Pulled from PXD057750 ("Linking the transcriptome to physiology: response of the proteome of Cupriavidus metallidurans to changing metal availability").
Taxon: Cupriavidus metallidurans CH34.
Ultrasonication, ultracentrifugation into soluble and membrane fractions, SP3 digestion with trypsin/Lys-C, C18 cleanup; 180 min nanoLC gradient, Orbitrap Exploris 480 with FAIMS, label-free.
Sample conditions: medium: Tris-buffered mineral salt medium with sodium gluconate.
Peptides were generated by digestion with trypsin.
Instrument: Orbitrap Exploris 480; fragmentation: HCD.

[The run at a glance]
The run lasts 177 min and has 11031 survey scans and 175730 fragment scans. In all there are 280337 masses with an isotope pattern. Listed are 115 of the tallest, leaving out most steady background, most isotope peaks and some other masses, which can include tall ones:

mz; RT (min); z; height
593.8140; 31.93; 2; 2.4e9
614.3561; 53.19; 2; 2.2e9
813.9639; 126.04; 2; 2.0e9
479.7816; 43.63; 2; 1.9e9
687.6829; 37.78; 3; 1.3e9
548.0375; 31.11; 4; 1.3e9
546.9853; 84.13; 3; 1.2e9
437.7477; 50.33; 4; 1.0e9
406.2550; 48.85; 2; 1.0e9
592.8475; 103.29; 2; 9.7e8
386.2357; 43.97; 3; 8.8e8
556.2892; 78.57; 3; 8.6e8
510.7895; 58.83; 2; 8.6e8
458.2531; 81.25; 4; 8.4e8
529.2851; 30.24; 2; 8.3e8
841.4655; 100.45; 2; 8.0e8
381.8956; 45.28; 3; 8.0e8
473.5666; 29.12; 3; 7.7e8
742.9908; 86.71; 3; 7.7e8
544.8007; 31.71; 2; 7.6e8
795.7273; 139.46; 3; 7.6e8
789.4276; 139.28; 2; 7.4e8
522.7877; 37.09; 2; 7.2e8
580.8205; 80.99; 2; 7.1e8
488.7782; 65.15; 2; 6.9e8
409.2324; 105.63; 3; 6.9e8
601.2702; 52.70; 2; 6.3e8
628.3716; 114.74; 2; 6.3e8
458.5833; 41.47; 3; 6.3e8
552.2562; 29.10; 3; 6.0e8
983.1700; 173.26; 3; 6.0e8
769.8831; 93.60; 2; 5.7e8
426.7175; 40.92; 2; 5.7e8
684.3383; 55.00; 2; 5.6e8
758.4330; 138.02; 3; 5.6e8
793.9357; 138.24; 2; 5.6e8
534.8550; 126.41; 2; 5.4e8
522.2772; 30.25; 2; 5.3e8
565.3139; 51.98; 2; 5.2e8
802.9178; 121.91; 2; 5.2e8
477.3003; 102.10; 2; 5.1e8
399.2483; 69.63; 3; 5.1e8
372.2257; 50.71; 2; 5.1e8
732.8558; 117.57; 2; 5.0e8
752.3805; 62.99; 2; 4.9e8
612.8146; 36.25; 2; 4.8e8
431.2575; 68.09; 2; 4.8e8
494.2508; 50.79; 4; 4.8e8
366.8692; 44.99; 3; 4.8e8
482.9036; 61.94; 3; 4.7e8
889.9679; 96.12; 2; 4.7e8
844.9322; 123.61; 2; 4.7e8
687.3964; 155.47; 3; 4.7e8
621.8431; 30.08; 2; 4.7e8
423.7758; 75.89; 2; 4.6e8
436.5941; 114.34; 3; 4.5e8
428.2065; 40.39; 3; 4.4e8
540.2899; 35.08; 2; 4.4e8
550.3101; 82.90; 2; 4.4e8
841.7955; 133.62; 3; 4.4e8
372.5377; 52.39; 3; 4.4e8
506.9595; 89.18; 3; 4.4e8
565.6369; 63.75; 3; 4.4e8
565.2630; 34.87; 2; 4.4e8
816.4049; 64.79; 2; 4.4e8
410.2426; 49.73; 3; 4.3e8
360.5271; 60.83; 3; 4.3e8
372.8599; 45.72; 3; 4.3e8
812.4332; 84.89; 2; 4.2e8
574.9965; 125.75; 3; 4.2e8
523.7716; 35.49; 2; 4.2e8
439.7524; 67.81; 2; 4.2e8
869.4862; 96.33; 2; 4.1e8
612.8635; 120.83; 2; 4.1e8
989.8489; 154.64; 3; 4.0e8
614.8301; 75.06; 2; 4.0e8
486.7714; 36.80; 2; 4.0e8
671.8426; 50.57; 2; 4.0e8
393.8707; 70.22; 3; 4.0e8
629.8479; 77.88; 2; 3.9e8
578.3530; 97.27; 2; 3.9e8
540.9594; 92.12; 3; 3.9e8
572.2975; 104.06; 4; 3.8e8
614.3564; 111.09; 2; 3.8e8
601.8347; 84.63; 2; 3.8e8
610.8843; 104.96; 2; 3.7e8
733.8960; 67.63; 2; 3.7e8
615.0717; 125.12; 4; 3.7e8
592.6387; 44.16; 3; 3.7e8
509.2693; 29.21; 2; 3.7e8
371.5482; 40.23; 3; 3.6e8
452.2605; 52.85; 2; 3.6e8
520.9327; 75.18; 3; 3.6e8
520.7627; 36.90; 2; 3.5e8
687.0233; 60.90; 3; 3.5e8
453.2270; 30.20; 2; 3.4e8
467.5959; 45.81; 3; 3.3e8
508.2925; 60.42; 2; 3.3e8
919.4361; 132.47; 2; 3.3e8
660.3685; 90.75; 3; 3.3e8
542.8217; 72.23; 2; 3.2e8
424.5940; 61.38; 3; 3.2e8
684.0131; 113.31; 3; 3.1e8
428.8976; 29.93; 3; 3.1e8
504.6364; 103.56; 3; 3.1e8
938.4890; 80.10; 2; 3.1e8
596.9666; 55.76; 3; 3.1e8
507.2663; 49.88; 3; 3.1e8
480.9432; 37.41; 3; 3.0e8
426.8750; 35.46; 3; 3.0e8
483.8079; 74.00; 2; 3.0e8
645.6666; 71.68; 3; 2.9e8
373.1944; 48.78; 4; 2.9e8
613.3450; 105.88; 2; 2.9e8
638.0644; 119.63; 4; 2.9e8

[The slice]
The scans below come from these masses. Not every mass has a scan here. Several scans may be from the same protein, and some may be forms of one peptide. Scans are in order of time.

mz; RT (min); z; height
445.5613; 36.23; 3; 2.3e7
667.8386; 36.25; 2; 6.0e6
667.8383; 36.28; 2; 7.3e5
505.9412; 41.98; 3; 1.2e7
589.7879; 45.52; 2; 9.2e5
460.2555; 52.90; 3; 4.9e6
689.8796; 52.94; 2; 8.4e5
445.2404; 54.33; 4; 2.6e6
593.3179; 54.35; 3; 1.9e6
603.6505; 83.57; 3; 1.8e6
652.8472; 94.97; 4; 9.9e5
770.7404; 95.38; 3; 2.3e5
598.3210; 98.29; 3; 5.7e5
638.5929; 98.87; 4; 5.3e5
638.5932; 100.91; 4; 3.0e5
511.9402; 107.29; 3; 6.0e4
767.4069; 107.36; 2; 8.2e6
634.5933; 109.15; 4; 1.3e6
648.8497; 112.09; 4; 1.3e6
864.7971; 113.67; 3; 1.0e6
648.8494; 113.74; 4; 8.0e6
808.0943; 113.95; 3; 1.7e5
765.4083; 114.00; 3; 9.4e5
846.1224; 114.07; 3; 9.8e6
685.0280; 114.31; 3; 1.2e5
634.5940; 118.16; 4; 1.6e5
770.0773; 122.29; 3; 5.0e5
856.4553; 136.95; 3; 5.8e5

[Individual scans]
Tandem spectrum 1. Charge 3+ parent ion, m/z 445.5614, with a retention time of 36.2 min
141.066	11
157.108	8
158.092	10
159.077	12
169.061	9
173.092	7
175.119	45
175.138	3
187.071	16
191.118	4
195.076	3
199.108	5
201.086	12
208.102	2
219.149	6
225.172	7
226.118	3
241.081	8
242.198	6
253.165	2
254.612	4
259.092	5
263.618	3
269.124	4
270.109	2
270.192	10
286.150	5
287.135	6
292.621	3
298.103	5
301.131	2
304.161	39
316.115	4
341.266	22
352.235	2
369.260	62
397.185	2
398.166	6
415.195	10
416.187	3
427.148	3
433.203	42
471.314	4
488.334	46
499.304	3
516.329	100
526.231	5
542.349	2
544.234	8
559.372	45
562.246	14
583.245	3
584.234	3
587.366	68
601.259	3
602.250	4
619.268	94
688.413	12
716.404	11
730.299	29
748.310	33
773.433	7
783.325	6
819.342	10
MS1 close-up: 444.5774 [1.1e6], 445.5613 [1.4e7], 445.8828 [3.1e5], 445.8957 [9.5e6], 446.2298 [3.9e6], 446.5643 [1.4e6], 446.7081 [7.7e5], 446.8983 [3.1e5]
Peak annotations: 175.119 is y1 +R, 304.161 is y2 +E, 433.203 is y3 +E, 562.246 is y4 +E, 619.268 is y5 +G, 748.310 is y6 +E, 819.342 is y7 +A, 270.192 is b2 +RI, 369.260 is b3 +V, 516.329 is b4 +F, 587.366 is b5 +A, 716.404 is b6 +E, 773.433 is b7 +G, 157.108 is y1-H2O, 158.092 is y1-NH3, 286.150 is y2-H2O, 287.135 is y2-NH3, 415.195 is y3-H2O, 208.102 is y3-H2O^2, 544.234 is y4-H2O, 601.259 is y5-H2O, 301.131 is y5-H2O^2, 730.299 is y6-H2O, 253.165 is b2-NH3, 352.235 is b3-NH3, 499.304 is b4-NH3, 242.198 is a2, 341.266 is a3, 488.334 is a4, 559.372 is a5, 688.413 is a6, 159.077 is internal EG-CO, 169.061 is internal EG-H2O, 173.092 is internal AE-CO, 187.071 is internal EG, 201.086 is internal AE, 241.081 is internal EE-H2O, 259.092 is internal EE, 298.103 is internal EGE-H2O, 316.115 is internal EGE
Likeliest peptide: RIVFAEGEEER
Estimated probability: 99%

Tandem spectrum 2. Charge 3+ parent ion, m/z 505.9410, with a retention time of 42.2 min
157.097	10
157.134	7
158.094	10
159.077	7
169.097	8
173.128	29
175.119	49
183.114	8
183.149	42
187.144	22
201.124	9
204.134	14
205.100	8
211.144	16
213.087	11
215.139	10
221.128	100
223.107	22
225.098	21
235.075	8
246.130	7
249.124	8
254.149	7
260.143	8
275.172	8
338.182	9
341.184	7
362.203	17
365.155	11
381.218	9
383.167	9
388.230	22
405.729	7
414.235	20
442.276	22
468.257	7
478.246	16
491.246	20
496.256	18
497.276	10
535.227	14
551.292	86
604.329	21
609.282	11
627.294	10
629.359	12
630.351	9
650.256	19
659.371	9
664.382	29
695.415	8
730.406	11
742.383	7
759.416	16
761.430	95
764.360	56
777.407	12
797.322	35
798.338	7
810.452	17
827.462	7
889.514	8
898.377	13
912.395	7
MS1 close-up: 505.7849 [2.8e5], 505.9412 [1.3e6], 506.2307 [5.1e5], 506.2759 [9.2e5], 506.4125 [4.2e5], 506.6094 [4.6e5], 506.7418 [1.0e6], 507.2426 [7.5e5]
Peak annotations: 175.119 is y1 +R, 388.230 is y4 +AAA, 551.292 is y5 +Y, 664.382 is y6 +I, 761.430 is y7 +P, 381.218 is y7^2, 225.098 is b2 +HS, 383.167 is b4 +GT, 496.256 is b5 +L, 627.294 is b6 +M, 158.094 is y1-NH3, 365.155 is b4-H2O, 478.246 is b5-H2O, 609.282 is b6-H2O, 468.257 is a5
Likeliest peptide: HSGTLMKPIYAAAR
Estimated probability: 99%

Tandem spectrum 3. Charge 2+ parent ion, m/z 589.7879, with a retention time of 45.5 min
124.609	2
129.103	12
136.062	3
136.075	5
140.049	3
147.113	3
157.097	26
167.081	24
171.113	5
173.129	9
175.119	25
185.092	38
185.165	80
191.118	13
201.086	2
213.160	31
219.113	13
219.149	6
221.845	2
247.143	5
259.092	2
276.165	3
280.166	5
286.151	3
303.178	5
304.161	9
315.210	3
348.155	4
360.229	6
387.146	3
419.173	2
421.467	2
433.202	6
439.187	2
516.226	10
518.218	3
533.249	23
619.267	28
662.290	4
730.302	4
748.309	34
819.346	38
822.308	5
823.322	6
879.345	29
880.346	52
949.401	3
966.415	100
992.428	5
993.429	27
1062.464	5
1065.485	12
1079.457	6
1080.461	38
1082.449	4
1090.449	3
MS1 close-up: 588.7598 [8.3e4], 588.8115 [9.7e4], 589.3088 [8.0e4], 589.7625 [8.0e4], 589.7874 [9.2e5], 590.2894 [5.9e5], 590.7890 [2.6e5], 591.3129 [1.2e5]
Against scan 1, this peptide measures about 156.10 Da lighter. Recurring here: scan 1's y1, y2, y3, y5, y6 and y7. Shifted by that mass: scan 1's b3 to 213.160 (b2 here), b4 to 360.229 (b3 here).
Peak annotations: 175.119 is y1 +R, 304.161 is y2 +E, 433.202 is y3 +E, 619.267 is y5 +GE, 748.309 is y6 +E, 819.346 is y7 +A, 966.415 is y8 +F, 1065.485 is y9 +V, 533.249 is y9^2, 213.160 is b2 +IV, 360.229 is b3 +F, 286.151 is y2-H2O, 730.302 is y6-H2O, 185.165 is a2, 191.118 is internal FA-CO, 201.086 is internal AE, 219.113 is internal FA, 219.149 is internal VF-CO, 247.143 is internal VF, 259.092 is internal EE, 348.155 is internal FAE
Likeliest peptide: IVFAEGEEER
Estimated probability: 99%

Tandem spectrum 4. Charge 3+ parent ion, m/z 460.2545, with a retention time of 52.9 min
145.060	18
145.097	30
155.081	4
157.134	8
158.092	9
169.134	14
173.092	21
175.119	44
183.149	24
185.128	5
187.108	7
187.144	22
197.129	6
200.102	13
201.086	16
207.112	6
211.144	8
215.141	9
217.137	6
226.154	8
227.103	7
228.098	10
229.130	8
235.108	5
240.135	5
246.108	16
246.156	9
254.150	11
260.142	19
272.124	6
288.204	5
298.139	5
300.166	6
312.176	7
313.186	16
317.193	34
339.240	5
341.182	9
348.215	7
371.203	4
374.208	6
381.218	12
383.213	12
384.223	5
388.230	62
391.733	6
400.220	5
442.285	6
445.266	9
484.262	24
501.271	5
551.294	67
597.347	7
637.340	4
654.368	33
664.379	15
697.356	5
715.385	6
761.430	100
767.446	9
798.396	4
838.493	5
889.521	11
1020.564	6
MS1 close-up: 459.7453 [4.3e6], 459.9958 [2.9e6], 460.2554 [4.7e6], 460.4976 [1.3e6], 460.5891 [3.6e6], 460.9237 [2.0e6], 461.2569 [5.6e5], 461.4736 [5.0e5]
Compared with scan 2, the neutral mass is about 137.06 Da lighter. The peaks in common include that scan's y1, y4, y5, y6, y7 and y7^2. Shifted by that mass: that scan's b4 to 246.108 (b3 here).
Peak annotations: 175.119 is y1 +R, 246.156 is y2 +A, 317.193 is y3 +A, 388.230 is y4 +A, 551.294 is y5 +Y, 664.379 is y6 +I, 761.430 is y7 +P, 381.218 is y7^2, 889.521 is y8 +K, 445.266 is y8^2, 1020.564 is y9 +M, 145.060 is b2 +SG, 246.108 is b3 +T, 715.385 is b7, 158.092 is y1-NH3, 229.130 is y2-NH3, 300.166 is y3-NH3, 371.203 is y4-NH3, 228.098 is b3-H2O, 341.182 is b4-H2O, 183.149 is internal PI-CO, 187.144 is internal TL-CO, 197.129 is internal TL-H2O, 207.112 is internal YA-CO, 211.144 is internal PI, 215.141 is internal TL, 226.154 is internal KP, 235.108 is internal YA, 260.142 is internal MK, 339.240 is internal KPI, 374.208 is internal PIY
Likeliest peptide: SGTLMKPIYAAAR
Estimated probability: 99%

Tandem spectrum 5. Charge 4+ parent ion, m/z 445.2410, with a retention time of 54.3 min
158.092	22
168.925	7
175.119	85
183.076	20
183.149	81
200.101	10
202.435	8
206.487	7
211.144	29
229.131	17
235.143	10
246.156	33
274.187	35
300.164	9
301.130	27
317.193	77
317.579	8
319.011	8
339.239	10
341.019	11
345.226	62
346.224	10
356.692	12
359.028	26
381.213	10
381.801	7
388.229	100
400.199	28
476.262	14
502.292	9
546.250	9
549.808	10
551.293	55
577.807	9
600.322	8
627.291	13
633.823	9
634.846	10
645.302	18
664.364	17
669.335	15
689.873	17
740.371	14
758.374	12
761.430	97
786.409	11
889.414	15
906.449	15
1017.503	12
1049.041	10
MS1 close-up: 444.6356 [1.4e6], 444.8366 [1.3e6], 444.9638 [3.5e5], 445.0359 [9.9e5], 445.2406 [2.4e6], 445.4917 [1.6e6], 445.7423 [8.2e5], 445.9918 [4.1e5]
Against scan 2, the neutral mass is about 262.13 Da heavier. The peaks in common include that scan's y1, y4, y5, y7 and y7^2. Shifted by that mass: scan 2's b4 to 645.302 (b6 here), b5 to 758.374 (b7 here), b6 to 889.414 (b8 here).
Peak annotations: 175.119 is y1 +R, 246.156 is y2 +A, 317.193 is y3 +A, 388.229 is y4 +A, 551.293 is y5 +Y, 761.430 is y7 +PI, 381.213 is y7^2, 689.873 is y13^2, 400.199 is b3 +VYH, 645.302 is b6 +SGT, 758.374 is b7 +L, 889.414 is b8 +M, 1017.503 is b9 +K, 158.092 is y1-NH3, 229.131 is y2-NH3, 300.164 is y3-NH3, 627.291 is b6-H2O, 740.371 is b7-H2O, 235.143 is a2, 183.149 is internal PI-CO, 211.144 is internal PI, 301.130 is internal YH, 339.239 is internal KPI
Likeliest peptide: VYHSGTLMKPIYAAAR
Estimated probability: 99%

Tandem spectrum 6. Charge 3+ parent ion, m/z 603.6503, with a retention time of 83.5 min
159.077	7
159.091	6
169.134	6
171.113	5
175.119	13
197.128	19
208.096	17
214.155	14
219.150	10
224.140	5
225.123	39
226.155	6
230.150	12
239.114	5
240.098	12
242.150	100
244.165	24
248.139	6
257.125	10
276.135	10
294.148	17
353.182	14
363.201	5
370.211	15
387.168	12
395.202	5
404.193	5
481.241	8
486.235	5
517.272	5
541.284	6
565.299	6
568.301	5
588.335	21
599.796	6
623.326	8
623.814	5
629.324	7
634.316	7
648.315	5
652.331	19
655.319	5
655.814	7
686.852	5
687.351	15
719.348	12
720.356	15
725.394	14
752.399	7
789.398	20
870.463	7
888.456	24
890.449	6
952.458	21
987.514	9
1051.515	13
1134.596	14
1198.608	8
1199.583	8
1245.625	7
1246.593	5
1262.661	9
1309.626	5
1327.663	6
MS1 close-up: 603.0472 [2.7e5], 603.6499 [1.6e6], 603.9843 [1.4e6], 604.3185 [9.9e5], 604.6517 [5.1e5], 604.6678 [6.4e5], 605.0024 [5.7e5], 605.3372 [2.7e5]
Peak annotations: 294.148 is y2 +M[Oxidation]K, 565.299 is y5 +GTL, 652.331 is y6 +S, 789.398 is y7 +H, 395.202 is y7^2, 952.458 is y8 +Y, 1051.515 is y9 +V, 1198.608 is y10 +F, 599.796 is y10^2, 242.150 is b2 +LQ, 230.150 is y2-CH4SO, 276.135 is y2-H2O, 588.335 is y6-CH4SO, 634.316 is y6-H2O, 725.394 is y7-CH4SO, 363.201 is y7-CH4SO^2, 888.456 is y8-CH4SO, 1134.596 is y10-CH4SO, 1309.626 is y11-NH3, 655.319 is y11-NH3^2, 719.348 is y12-NH3^2, 224.140 is b2-H2O, 225.123 is b2-NH3, 214.155 is a2, 159.077 is internal GT, 257.125 is internal QQ, 370.211 is internal QLQ, 404.193 is internal QQF
Likeliest peptide: LQLQQFVYHSGTLM[Oxidation]K
Estimated probability: 99%

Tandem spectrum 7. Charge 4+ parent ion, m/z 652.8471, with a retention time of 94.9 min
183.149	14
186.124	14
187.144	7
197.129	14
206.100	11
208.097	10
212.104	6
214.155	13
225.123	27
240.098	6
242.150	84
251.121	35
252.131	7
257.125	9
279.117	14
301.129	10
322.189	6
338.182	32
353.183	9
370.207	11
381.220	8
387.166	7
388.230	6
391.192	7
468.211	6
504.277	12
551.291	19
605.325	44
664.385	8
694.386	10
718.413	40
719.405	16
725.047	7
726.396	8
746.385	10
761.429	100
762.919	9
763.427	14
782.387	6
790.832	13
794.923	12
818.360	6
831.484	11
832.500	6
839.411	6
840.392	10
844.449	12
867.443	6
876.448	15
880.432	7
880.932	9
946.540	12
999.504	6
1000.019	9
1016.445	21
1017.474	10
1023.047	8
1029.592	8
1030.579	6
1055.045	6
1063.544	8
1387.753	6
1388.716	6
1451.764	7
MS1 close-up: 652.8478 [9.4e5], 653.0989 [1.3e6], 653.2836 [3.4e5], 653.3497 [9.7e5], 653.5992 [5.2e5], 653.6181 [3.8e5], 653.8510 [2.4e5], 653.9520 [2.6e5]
Relative to scan 6, the neutral mass is about 799.43 Da heavier. The peaks in common include scan 6's b2. Shifted by that mass, divided by the ion's charge: that scan's y6 to 1451.764 (y13 here), y7^2 to 794.923 (y14^2 here), y10^2 to 999.504 (y17^2 here).
Peak annotations: 388.230 is y4, 551.291 is y5 +Y, 664.385 is y6 +I, 761.429 is y7 +P, 381.220 is y7^2, 946.540 is y8 +K[Carbamidomethyl], 1451.764 is y13, 726.396 is y13^2, 794.923 is y14^2 +H, 876.448 is y15^2 +Y, 999.504 is y17^2 +FV, 1063.544 is y18^2 +Q, 242.150 is b2 +LQ, 694.386 is y13-CH4SO^2, 762.919 is y14-CH4SO^2, 844.449 is y15-CH4SO^2, 867.443 is y15-H2O^2, 1055.045 is y18-NH3^2, 225.123 is b2-NH3, 214.155 is a2, 370.207 is internal QLQ, 763.427 is y14-CH4SO^2 M+1
Likeliest peptide: LQLQQFVYHSGTLM[Oxidation]K[Carbamidomethyl]PIYAAAR
Estimated probability: 90%

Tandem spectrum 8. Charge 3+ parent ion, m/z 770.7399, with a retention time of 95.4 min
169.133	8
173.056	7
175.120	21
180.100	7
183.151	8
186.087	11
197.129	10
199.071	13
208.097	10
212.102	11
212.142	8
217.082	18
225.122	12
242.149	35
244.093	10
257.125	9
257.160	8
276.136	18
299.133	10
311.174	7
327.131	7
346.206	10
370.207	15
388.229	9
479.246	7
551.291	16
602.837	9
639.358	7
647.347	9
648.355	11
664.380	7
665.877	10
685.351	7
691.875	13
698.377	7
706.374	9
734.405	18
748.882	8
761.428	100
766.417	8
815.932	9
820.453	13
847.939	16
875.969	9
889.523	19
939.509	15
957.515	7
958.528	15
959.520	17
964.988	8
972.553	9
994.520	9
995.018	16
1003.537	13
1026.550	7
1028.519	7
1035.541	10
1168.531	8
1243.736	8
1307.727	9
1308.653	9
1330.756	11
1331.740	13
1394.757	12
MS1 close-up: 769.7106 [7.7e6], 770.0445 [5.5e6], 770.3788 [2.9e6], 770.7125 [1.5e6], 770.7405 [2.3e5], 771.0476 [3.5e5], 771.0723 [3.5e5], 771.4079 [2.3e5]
Compared with scan 7, the neutral mass is about 298.16 Da lighter. Recurring here: scan 7's b2, y4, y5, y6 and y7.
Peak annotations: 175.120 is y1 +R, 388.229 is y4 +AAA, 551.291 is y5 +Y, 664.380 is y6 +I, 761.428 is y7 +P, 889.523 is y8 +K, 1307.727 is y12, 1394.757 is y13 +S, 766.417 is y14^2 +H, 847.939 is y15^2 +Y, 242.149 is b2 +LQ, 370.207 is b3 +Q, 647.347 is y6-NH3, 734.405 is y14-CH4SO^2, 225.122 is b2-NH3
Likeliest peptide: LQQFVYHSGTLM[Oxidation]KPIYAAAR
Estimated probability: 99%

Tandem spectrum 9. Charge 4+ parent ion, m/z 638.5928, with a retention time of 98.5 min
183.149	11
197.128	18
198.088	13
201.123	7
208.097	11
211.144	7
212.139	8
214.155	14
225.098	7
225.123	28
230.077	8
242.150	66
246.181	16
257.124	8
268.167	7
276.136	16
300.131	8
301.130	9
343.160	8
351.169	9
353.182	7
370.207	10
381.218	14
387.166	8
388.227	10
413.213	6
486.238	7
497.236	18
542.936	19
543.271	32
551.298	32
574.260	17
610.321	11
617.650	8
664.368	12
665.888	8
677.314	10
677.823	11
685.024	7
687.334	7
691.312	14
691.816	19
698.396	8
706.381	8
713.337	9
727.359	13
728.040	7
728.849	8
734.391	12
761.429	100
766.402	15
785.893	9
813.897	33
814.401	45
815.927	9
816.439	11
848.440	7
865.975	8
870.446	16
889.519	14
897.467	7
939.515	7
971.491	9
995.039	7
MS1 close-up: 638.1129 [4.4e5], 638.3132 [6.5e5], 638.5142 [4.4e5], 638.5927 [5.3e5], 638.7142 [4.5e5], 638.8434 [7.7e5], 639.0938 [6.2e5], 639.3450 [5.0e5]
Against scan 7, this peptide measures about 57.02 Da lighter. Shared peaks include that scan's b2, y4, y5, y7 and y7^2. Moved by the same mass, divided by the ion's charge: scan 7's y8 to 889.519, y14^2 to 766.402.
Peak annotations: 388.227 is y4, 551.298 is y5 +Y, 664.368 is y6 +I, 761.429 is y7 +P, 381.218 is y7^2, 889.519 is y8 +K, 766.402 is y14^2, 897.467 is y16^2 +VY, 610.321 is y21^4, 242.150 is b2 +LQ, 225.123 is b2-NH3, 214.155 is a2, 370.207 is internal QLQ
Likeliest peptide: LQLQQFVYHSGTLM[Oxidation]KPIYAAAR
Estimated probability: 90%

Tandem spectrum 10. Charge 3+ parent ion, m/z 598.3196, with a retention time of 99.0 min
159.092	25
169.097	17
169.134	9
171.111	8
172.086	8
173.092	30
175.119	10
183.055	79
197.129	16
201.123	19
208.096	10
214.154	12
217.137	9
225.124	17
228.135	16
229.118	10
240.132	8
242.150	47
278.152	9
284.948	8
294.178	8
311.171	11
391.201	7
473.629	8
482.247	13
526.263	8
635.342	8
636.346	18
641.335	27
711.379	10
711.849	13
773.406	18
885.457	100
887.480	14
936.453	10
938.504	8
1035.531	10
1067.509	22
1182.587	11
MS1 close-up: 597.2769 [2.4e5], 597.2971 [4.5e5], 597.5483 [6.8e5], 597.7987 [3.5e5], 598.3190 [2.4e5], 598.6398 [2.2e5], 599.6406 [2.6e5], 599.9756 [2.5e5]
Compared with scan 6, this peptide measures about 15.99 Da lighter. Shared peaks include scan 6's b2. Shifted by that mass: scan 6's y2 to 278.152, y6 to 636.346, y7 to 773.406, y8 to 936.453, y9 to 1035.531.
Peak annotations: 278.152 is y2 +MK, 636.346 is y6, 773.406 is y7 +H, 936.453 is y8 +Y, 1035.531 is y9 +V, 1182.587 is y10 +F, 242.150 is b2 +LQ, 225.124 is b2-NH3, 214.154 is a2
Likeliest peptide: LQLQQFVYHSGTLMK
Estimated probability: 99%

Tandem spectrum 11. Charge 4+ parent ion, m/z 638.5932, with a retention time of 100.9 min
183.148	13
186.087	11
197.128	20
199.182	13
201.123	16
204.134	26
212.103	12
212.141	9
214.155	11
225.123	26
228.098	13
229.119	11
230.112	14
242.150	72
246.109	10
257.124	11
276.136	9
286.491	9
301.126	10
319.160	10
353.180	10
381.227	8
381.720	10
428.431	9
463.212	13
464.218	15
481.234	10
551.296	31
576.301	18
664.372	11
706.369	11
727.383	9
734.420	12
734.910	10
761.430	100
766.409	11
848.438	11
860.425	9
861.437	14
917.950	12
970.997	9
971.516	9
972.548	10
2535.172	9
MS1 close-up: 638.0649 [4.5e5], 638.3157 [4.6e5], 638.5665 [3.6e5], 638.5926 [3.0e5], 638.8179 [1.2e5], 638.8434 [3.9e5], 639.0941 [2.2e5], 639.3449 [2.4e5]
The same precursor as scan 9, but 2 min later. Shared peaks include scan 9's b2, y5, y6, y7 and y14^2.
Peak annotations: 551.296 is y5, 664.372 is y6 +I, 761.430 is y7 +P, 766.409 is y14^2, 970.997 is y17^2 +FVY, 242.150 is b2 +LQ, 225.123 is b2-NH3, 214.155 is a2, 228.098 is internal SGT-H2O, 246.109 is internal SGT
Likeliest peptide: LQLQQFVYHSGTLM[Oxidation]KPIYAAAR
Estimated probability: 90%

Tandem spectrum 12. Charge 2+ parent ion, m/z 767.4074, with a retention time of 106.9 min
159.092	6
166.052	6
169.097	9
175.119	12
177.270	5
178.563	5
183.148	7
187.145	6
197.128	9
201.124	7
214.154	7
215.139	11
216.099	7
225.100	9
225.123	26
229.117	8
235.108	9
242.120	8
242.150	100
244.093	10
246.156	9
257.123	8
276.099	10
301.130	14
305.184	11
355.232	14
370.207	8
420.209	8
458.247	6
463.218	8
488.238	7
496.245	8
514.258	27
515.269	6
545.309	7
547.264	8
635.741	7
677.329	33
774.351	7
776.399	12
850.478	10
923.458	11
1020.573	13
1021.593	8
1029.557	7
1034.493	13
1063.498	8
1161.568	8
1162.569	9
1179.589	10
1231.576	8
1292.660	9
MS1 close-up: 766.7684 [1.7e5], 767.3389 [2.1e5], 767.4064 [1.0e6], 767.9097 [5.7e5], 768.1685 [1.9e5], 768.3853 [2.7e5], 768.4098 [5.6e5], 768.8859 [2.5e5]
Relative to scan 10, the neutral mass is about 259.14 Da lighter. The peaks in common include that scan's b2. Shifted by that mass: scan 10's y7 to 514.258 (y5 here), y8 to 677.329 (y6 here), y9 to 776.399 (y7 here), y10 to 923.458 (y8 here).
Peak annotations: 514.258 is y5, 677.329 is y6 +Y, 776.399 is y7 +V, 923.458 is y8 +F, 1179.589 is y10 +QQ, 1292.660 is y11 +L, 242.150 is b2 +LQ, 355.232 is b3 +L, 215.139 is y2-H2O, 496.245 is y5-H2O, 1034.493 is y9-NH3, 1161.568 is y10-H2O, 1162.569 is y10-NH3, 225.123 is b2-NH3, 214.154 is a2, 225.100 is internal HS, 257.123 is internal QQ, 301.130 is internal YH, 370.207 is internal QLQ, 547.264 is internal FVYH
Likeliest peptide: LQLQQFVYHSGTL
Estimated probability: 99%

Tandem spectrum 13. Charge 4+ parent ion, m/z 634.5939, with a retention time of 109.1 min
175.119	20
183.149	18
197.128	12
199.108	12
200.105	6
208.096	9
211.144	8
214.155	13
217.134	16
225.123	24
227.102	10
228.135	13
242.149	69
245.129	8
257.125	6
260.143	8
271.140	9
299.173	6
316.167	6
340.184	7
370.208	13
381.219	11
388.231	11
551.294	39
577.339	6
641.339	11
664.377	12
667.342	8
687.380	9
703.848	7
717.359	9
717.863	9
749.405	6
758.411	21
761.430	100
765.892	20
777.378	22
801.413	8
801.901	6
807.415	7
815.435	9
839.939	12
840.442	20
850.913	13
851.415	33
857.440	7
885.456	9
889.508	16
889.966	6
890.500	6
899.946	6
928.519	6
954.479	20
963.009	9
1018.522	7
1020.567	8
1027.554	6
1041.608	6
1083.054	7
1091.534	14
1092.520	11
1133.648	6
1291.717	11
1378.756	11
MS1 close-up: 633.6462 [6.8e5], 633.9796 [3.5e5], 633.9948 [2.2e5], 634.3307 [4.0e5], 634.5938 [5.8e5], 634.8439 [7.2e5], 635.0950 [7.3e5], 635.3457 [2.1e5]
Compared with scan 9, this peptide measures about 16.00 Da lighter. Recurring here: scan 9's b2, y4, y5, y6, y7 and y7^2.
Peak annotations: 175.119 is y1 +R, 388.231 is y4 +AAA, 551.294 is y5 +Y, 664.377 is y6 +I, 761.430 is y7 +P, 381.219 is y7^2, 1133.648 is y10 +LMK, 1291.717 is y12 +GT, 1378.756 is y13 +S, 839.939 is y15^2 +YH, 963.009 is y17^2 +FV, 242.149 is b2 +LQ, 1018.522 is y18-NH3^2, 225.123 is b2-NH3, 214.155 is a2, 183.149 is internal PI-CO, 211.144 is internal PI, 257.125 is internal QQ, 260.143 is internal MK, 370.208 is internal QLQ, 840.442 is y15^2 M+1
Likeliest peptide: LQLQQFVYHSGTLMKPIYAAAR
Estimated probability: 99%

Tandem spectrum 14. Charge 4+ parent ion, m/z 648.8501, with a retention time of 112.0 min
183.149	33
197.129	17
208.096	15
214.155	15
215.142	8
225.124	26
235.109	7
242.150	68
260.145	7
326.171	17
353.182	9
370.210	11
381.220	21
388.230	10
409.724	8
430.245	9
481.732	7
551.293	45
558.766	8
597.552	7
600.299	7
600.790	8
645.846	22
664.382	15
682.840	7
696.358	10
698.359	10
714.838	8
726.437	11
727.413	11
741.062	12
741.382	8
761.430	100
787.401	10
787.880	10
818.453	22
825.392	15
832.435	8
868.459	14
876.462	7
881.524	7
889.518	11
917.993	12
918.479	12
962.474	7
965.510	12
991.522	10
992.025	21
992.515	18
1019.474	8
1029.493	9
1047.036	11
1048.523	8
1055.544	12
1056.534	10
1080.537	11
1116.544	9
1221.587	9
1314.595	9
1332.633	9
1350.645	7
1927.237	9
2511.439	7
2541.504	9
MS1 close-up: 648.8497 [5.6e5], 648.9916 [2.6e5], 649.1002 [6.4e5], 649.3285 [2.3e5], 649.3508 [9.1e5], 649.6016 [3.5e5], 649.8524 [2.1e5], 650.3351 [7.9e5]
Peak annotations: 388.230 is y4, 551.293 is y5 +Y, 664.382 is y6 +I, 761.430 is y7 +P, 381.220 is y7^2, 889.518 is y8 +K, 868.459 is y15^2, 917.993 is y16^2 +V, 991.522 is y17^2 +F, 1055.544 is y18^2 +Q, 242.150 is b2 +LQ, 1047.036 is y18-NH3^2, 225.124 is b2-NH3, 741.382 is b6-NH3, 214.155 is a2, 235.109 is internal YA, 260.145 is internal MK, 370.210 is internal QLQ, 992.025 is y17^2 M+1
Likeliest peptide: LQLQQFVYH[Carbamidomethyl]SGTLMKPIYAAAR
Estimated probability: 20%
Other contenders: LQLQQFVYHSGTLMK[Carbamidomethyl]PIYAAAR (10%); LQLQQFVYHSGTLM[Carbamidomethyl]KPIYAAAR (5%)
The peaks do not settle the modification site.

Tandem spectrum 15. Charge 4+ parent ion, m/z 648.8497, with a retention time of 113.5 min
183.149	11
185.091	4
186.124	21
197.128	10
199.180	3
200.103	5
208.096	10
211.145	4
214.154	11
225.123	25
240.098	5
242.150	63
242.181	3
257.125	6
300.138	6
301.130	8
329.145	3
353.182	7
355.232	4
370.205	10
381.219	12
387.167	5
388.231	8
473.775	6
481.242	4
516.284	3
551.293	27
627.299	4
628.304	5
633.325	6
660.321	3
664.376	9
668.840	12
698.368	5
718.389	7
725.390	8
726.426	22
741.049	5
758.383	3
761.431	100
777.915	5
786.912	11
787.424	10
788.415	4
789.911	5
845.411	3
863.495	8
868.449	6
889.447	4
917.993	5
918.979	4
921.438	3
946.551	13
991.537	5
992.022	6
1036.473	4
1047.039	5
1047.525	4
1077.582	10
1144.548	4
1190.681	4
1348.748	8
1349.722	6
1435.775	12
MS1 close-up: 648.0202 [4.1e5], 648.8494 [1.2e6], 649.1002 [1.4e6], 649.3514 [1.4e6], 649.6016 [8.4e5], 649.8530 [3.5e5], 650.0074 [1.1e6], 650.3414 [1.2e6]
Compared with scan 13, the neutral mass is about 57.02 Da heavier. The peaks in common include that scan's b2, y4, y5, y6, y7 and y7^2. Shifted by that mass, divided by the ion's charge: scan 13's y10 to 1190.681, y12 to 1348.748, y13 to 1435.775, y15^2 to 868.449, y17^2 to 991.537.
Peak annotations: 388.231 is y4, 551.293 is y5 +Y, 664.376 is y6 +I, 761.431 is y7 +P, 381.219 is y7^2, 946.551 is y8 +K[Carbamidomethyl], 473.775 is y8^2, 1077.582 is y9 +M, 1190.681 is y10 +L, 1348.748 is y12 +GT, 1435.775 is y13 +S, 718.389 is y13^2, 786.912 is y14^2 +H, 868.449 is y15^2 +Y, 917.993 is y16^2 +V, 991.537 is y17^2 +F, 242.150 is b2 +LQ, 355.232 is b3 +L, 777.915 is y14-H2O^2, 1047.039 is y18-NH3^2, 225.123 is b2-NH3, 214.154 is a2, 183.149 is internal PI-CO, 211.145 is internal PI, 257.125 is internal QQ, 301.130 is internal YH, 370.205 is internal QLQ, 516.284 is internal PIYAA
Likeliest peptide: LQLQQFVYHSGTLMK[Carbamidomethyl]PIYAAAR
Estimated probability: 90%

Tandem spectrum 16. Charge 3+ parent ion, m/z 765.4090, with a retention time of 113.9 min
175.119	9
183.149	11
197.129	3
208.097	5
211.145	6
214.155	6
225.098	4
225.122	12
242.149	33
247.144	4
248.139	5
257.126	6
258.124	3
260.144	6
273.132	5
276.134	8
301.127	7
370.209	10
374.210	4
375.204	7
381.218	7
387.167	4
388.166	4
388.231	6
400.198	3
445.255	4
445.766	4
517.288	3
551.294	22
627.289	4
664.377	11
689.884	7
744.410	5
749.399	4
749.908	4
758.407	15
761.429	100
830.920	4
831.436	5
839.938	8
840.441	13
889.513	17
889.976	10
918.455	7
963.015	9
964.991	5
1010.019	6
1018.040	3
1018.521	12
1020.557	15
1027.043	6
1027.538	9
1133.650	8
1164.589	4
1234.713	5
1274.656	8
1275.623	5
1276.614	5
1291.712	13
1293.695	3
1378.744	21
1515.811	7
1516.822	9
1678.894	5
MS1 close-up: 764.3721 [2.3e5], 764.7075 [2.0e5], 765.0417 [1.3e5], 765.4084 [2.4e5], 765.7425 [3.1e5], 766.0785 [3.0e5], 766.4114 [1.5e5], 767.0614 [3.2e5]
Compared with scan 8, this peptide measures about 15.99 Da lighter. The peaks in common include scan 8's b2, b3, y1, y4, y5, y6, y7 and y8. Moved by the same mass, divided by the ion's charge: that scan's y12 to 1291.712, y13 to 1378.744, y14^2 to 758.407, y15^2 to 839.938.
Peak annotations: 175.119 is y1 +R, 388.231 is y4 +AAA, 551.294 is y5 +Y, 664.377 is y6 +I, 761.429 is y7 +P, 381.218 is y7^2, 889.513 is y8 +K, 1020.557 is y9 +M, 1133.650 is y10 +L, 1234.713 is y11 +T, 1291.712 is y12 +G, 1378.744 is y13 +S, 689.884 is y13^2, 1515.811 is y14 +H, 758.407 is y14^2, 1678.894 is y15 +Y, 839.938 is y15^2, 963.015 is y17^2 +FV, 1027.043 is y18^2 +Q, 242.149 is b2 +LQ, 370.209 is b3 +Q, 1274.656 is b11, 744.410 is y7-NH3, 749.399 is y14-H2O^2, 749.908 is y14-NH3^2, 830.920 is y15-H2O^2, 831.436 is y15-NH3^2, 1018.040 is y18-H2O^2, 1018.521 is y18-NH3^2, 225.122 is b2-NH3, 214.155 is a2, 183.149 is internal PI-CO, 211.145 is internal PI, 225.098 is internal HS, 247.144 is internal FV, 248.139 is internal QF-CO, 257.126 is internal QQ, 260.144 is internal MK, 273.132 is internal YH-CO, 276.134 is internal QF, 301.127 is internal YH, 374.210 is internal PIY, 375.204 is internal QFV, 400.198 is internal VYH, 840.441 is y15^2 M+1, 1027.538 is y18^2 M+1, 1516.822 is y14 M+1
Likeliest peptide: LQQFVYHSGTLMKPIYAAAR
Estimated probability: 99%

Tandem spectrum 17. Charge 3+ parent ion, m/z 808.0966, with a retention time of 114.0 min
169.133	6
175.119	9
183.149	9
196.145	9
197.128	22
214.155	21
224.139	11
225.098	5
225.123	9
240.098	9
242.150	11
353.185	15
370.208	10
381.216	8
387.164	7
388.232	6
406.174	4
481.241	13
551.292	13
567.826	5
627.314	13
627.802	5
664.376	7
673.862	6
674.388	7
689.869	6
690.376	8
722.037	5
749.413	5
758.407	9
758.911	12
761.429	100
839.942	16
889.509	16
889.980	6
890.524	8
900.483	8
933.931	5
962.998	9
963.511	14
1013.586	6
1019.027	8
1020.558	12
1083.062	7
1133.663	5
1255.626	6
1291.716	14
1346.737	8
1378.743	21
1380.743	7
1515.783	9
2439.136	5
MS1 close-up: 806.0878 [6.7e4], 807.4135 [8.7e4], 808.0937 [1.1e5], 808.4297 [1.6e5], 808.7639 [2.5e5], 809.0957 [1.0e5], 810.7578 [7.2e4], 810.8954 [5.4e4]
Relative to scan 13, this peptide measures about 113.08 Da lighter. Recurring here: that scan's y6, y7, y7^2, y10, y12, y13, y15^2 and y17^2.
Peak annotations: 175.119 is y1 +R, 388.232 is y4 +AAA, 551.292 is y5 +Y, 664.376 is y6 +I, 761.429 is y7 +P, 381.216 is y7^2, 889.509 is y8 +K, 1020.558 is y9 +M, 1133.663 is y10 +L, 1291.716 is y12 +GT, 1378.743 is y13 +S, 689.869 is y13^2, 1515.783 is y14 +H, 758.407 is y14^2, 839.942 is y15^2 +Y, 962.998 is y17^2 +FV, 242.150 is b2 +QL, 370.208 is b3 +Q, 749.413 is y14-H2O^2, 224.139 is b2-H2O, 225.123 is b2-NH3, 353.185 is b3-NH3, 481.241 is b4-NH3, 627.314 is b5-H2O, 214.155 is a2, 225.098 is internal HS, 690.376 is y13^2 M+1, 758.911 is y14^2 M+1
Likeliest peptide: QLQQFVYHSGTLMKPIYAAAR
Estimated probability: 99%

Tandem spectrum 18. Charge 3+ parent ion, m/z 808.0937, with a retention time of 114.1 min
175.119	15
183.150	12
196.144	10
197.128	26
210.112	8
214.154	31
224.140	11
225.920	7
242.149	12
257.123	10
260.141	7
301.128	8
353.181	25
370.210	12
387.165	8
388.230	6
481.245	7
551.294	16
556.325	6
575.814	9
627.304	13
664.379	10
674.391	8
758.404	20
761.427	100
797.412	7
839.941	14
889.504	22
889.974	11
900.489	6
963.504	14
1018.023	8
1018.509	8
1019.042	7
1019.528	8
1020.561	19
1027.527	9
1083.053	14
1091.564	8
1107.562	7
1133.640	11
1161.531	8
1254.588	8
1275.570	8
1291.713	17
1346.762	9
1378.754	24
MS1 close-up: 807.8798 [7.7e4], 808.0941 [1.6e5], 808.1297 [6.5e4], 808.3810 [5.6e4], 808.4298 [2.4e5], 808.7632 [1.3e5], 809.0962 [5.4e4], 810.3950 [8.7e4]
The same precursor as scan 17 and at about the same time. Shared peaks include scan 17's y6, y7, y9, y10, y12, y13, y14^2 and y15^2.
Peak annotations: 175.119 is y1 +R, 388.230 is y4 +AAA, 551.294 is y5 +Y, 664.379 is y6 +I, 761.427 is y7 +P, 1020.561 is y9 +MK, 1133.640 is y10 +L, 1291.713 is y12 +GT, 1378.754 is y13 +S, 758.404 is y14^2 +H, 839.941 is y15^2 +Y, 242.149 is b2 +QL, 370.210 is b3 +Q, 1018.023 is b17^2, 1018.509 is y18-NH3^2, 224.140 is b2-H2O, 353.181 is b3-NH3, 481.245 is b4-NH3, 214.154 is a2, 257.123 is internal QQ, 260.141 is internal MK, 301.128 is internal YH
Likeliest peptide: QLQQFVYHSGTLMKPIYAAAR
Estimated probability: 99%

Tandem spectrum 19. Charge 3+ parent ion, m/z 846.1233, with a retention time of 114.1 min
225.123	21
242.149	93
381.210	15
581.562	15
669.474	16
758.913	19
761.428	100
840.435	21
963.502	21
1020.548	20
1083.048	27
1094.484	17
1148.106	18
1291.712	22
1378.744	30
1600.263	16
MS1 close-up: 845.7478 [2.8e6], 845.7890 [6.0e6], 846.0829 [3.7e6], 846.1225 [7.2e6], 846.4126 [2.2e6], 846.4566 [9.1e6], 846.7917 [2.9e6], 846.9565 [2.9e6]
Peak annotations: 761.428 is y7, 1291.712 is y12, 1378.744 is y13 +S, 242.149 is b2 +LQ, 1020.548 is b8, 225.123 is b2-NH3
Likeliest peptide: LQLQQFVYHSGTLMKPIYAAAR as its M+1 isotope
Estimated probability: 60%

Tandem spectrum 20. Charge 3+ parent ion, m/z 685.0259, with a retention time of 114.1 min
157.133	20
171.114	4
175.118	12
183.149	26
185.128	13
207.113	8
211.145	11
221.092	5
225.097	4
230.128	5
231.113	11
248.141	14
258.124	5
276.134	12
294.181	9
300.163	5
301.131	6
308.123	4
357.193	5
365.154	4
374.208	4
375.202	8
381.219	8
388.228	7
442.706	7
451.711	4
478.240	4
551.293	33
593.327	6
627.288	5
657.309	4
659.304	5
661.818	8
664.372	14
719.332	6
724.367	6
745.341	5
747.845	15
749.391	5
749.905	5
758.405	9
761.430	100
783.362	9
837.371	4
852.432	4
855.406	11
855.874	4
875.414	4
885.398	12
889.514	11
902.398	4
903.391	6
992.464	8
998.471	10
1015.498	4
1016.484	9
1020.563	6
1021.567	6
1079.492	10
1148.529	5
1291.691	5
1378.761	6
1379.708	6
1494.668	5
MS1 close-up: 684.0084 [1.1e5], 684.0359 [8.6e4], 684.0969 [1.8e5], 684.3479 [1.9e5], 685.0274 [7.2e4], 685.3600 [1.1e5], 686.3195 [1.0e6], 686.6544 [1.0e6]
Against scan 16, the neutral mass is about 241.15 Da lighter. The peaks in common include scan 16's y5, y6, y7, y7^2, y8, y9, y13 and y14^2.
Peak annotations: 175.118 is y1 +R, 388.228 is y4 +AAA, 551.293 is y5 +Y, 664.372 is y6 +I, 761.430 is y7 +P, 381.219 is y7^2, 889.514 is y8 +K, 1020.563 is y9 +M, 1378.761 is y13, 758.405 is y14^2 +H, 276.134 is b2 +QF, 375.202 is b3 +V, 300.163 is y3-NH3, 258.124 is b2-H2O, 357.193 is b3-H2O, 657.309 is b5-H2O, 903.391 is b8-NH3, 451.711 is b8-H2O^2, 1015.498 is b9-H2O, 1016.484 is b9-NH3, 248.141 is a2, 183.149 is internal PI-CO, 211.145 is internal PI, 225.097 is internal HS, 301.131 is internal YH, 374.208 is internal PIY, 1021.567 is y9 M+1
Likeliest peptide: QFVYHSGTLMKPIYAAAR
Estimated probability: 99%

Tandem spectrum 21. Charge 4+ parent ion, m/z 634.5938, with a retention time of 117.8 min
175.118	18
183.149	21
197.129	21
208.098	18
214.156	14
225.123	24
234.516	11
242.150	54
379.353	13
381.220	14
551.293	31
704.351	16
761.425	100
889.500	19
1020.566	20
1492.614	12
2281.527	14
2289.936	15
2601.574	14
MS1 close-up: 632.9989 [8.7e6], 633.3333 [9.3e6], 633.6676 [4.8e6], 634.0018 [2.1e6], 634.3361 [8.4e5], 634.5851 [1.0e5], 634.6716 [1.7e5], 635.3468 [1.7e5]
The same precursor as scan 13, but 9 min later. Shared peaks include that scan's b2, y1, y5, y7 and y7^2.
Peak annotations: 175.118 is y1 +R, 551.293 is y5, 761.425 is y7 +PI, 381.220 is y7^2, 242.150 is b2 +LQ, 1020.566 is b8, 225.123 is b2-NH3, 214.156 is a2
Likeliest peptide: LQLQQFVYHSGTLMKPIYAAAR
Estimated probability: 60%

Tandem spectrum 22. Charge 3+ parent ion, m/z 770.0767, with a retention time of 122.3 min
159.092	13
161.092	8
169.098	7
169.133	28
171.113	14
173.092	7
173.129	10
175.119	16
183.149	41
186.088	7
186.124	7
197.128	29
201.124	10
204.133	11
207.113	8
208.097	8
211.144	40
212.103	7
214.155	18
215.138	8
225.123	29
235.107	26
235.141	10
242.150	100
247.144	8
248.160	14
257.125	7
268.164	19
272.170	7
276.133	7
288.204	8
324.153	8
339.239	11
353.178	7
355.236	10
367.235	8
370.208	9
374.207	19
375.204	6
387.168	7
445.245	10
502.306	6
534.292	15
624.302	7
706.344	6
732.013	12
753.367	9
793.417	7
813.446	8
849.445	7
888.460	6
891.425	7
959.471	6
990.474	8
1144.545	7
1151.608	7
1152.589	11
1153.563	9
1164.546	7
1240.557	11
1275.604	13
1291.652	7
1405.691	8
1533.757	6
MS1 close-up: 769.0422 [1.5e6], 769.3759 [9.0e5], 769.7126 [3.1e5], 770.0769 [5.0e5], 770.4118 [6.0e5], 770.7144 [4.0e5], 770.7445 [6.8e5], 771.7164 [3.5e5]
Relative to scan 13, this peptide measures about 227.14 Da lighter. Recurring here: that scan's b2. Moved by the same mass, divided by the ion's charge: scan 13's y4 to 161.092 (y2 here), y5 to 324.153 (y3 here), y7 to 534.292 (y5 here), y13 to 1151.608 (y11 here), y17^2 to 849.445 (y15^2 here).
Peak annotations: 161.092 is y2 +AA, 324.153 is y3 +Y, 534.292 is y5 +PI, 793.417 is y7 +MK, 1151.608 is y11, 849.445 is y15^2, 242.150 is b2 +LQ, 355.236 is b3 +L, 445.245 is y8-NH3^2, 1533.757 is y14-NH3, 225.123 is b2-NH3, 214.155 is a2, 339.239 is internal KPI, 370.208 is internal QLQ, 374.207 is internal PIY, 375.204 is internal QFV
Likeliest peptide: LQLQQFVYHSGTLMKPIYAA
Estimated probability: 90%

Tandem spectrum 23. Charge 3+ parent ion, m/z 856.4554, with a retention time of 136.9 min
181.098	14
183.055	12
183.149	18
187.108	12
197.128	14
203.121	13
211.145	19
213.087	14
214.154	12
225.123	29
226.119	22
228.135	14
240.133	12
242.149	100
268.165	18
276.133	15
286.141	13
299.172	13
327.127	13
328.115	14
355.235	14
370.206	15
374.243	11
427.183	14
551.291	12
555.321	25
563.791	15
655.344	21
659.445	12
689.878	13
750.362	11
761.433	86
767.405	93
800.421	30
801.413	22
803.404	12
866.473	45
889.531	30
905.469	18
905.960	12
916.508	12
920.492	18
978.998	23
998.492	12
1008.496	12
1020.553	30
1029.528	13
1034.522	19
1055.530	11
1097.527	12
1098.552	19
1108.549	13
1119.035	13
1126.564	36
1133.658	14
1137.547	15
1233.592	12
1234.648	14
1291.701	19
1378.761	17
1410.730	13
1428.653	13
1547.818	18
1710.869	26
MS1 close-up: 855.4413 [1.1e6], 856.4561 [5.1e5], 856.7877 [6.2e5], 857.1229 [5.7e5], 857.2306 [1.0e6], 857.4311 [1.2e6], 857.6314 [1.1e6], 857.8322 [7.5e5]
Peak annotations: -
Likeliest peptide: none found

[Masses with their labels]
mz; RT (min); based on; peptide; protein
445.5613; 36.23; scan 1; RIVFAEGEEER; maeB1
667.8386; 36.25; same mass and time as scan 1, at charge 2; RIVFAEGEEER; maeB1
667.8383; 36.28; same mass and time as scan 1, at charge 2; RIVFAEGEEER; maeB1
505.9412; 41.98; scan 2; HSGTLMKPIYAAAR; maeB1
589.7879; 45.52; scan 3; IVFAEGEEER; maeB1
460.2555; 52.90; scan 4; SGTLMKPIYAAAR; maeB1
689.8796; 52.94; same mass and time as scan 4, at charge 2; SGTLMKPIYAAAR; maeB1
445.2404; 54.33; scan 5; VYHSGTLMKPIYAAAR; maeB1
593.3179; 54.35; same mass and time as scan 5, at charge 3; VYHSGTLMKPIYAAAR; maeB1
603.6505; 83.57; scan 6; LQLQQFVYHSGTLM[Oxidation]K; maeB1
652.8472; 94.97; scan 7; LQLQQFVYHSGTLM[Oxidation]K[Carbamidomethyl]PIYAAAR; maeB1
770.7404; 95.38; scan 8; LQQFVYHSGTLM[Oxidation]KPIYAAAR; maeB1
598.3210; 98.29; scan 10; LQLQQFVYHSGTLMK; maeB1
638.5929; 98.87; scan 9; LQLQQFVYHSGTLM[Oxidation]KPIYAAAR; maeB1
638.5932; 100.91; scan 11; LQLQQFVYHSGTLM[Oxidation]KPIYAAAR; maeB1
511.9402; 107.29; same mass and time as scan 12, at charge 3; LQLQQFVYHSGTL; maeB1
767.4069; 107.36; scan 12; LQLQQFVYHSGTL; maeB1
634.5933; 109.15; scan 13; LQLQQFVYHSGTLMKPIYAAAR; maeB1
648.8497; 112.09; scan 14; LQLQQFVYH[Carbamidomethyl]SGTLMKPIYAAAR (only a guess); maeB1, if the peptide is right
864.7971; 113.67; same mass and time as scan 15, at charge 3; LQLQQFVYHSGTLMK[Carbamidomethyl]PIYAAAR; maeB1
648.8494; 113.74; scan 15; LQLQQFVYHSGTLMK[Carbamidomethyl]PIYAAAR; maeB1
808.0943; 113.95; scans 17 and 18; QLQQFVYHSGTLMKPIYAAAR; maeB1
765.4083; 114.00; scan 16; LQQFVYHSGTLMKPIYAAAR; maeB1
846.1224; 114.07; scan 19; LQLQQFVYHSGTLMKPIYAAAR as its M+1 isotope (uncertain); maeB1, if the peptide is right
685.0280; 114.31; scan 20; QFVYHSGTLMKPIYAAAR; maeB1
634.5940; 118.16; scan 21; LQLQQFVYHSGTLMKPIYAAAR (uncertain); maeB1, if the peptide is right
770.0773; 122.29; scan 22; LQLQQFVYHSGTLMKPIYAA; maeB1
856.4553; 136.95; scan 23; unknown; -

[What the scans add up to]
- Scans 1, 2, 3, 4, 5, 6, 7, 8, 9, 10, 11, 12, 13, 15, 16, 17, 18, 20 and 22: 12 peptides of Fused malic enzyme oxidoreductase phosphotransacetylase (maeB1, Q1LIV8). These scans cover residues 520-541 and 549-559 of its 861 residues. Scans 14, 19 and 21 may belong here too.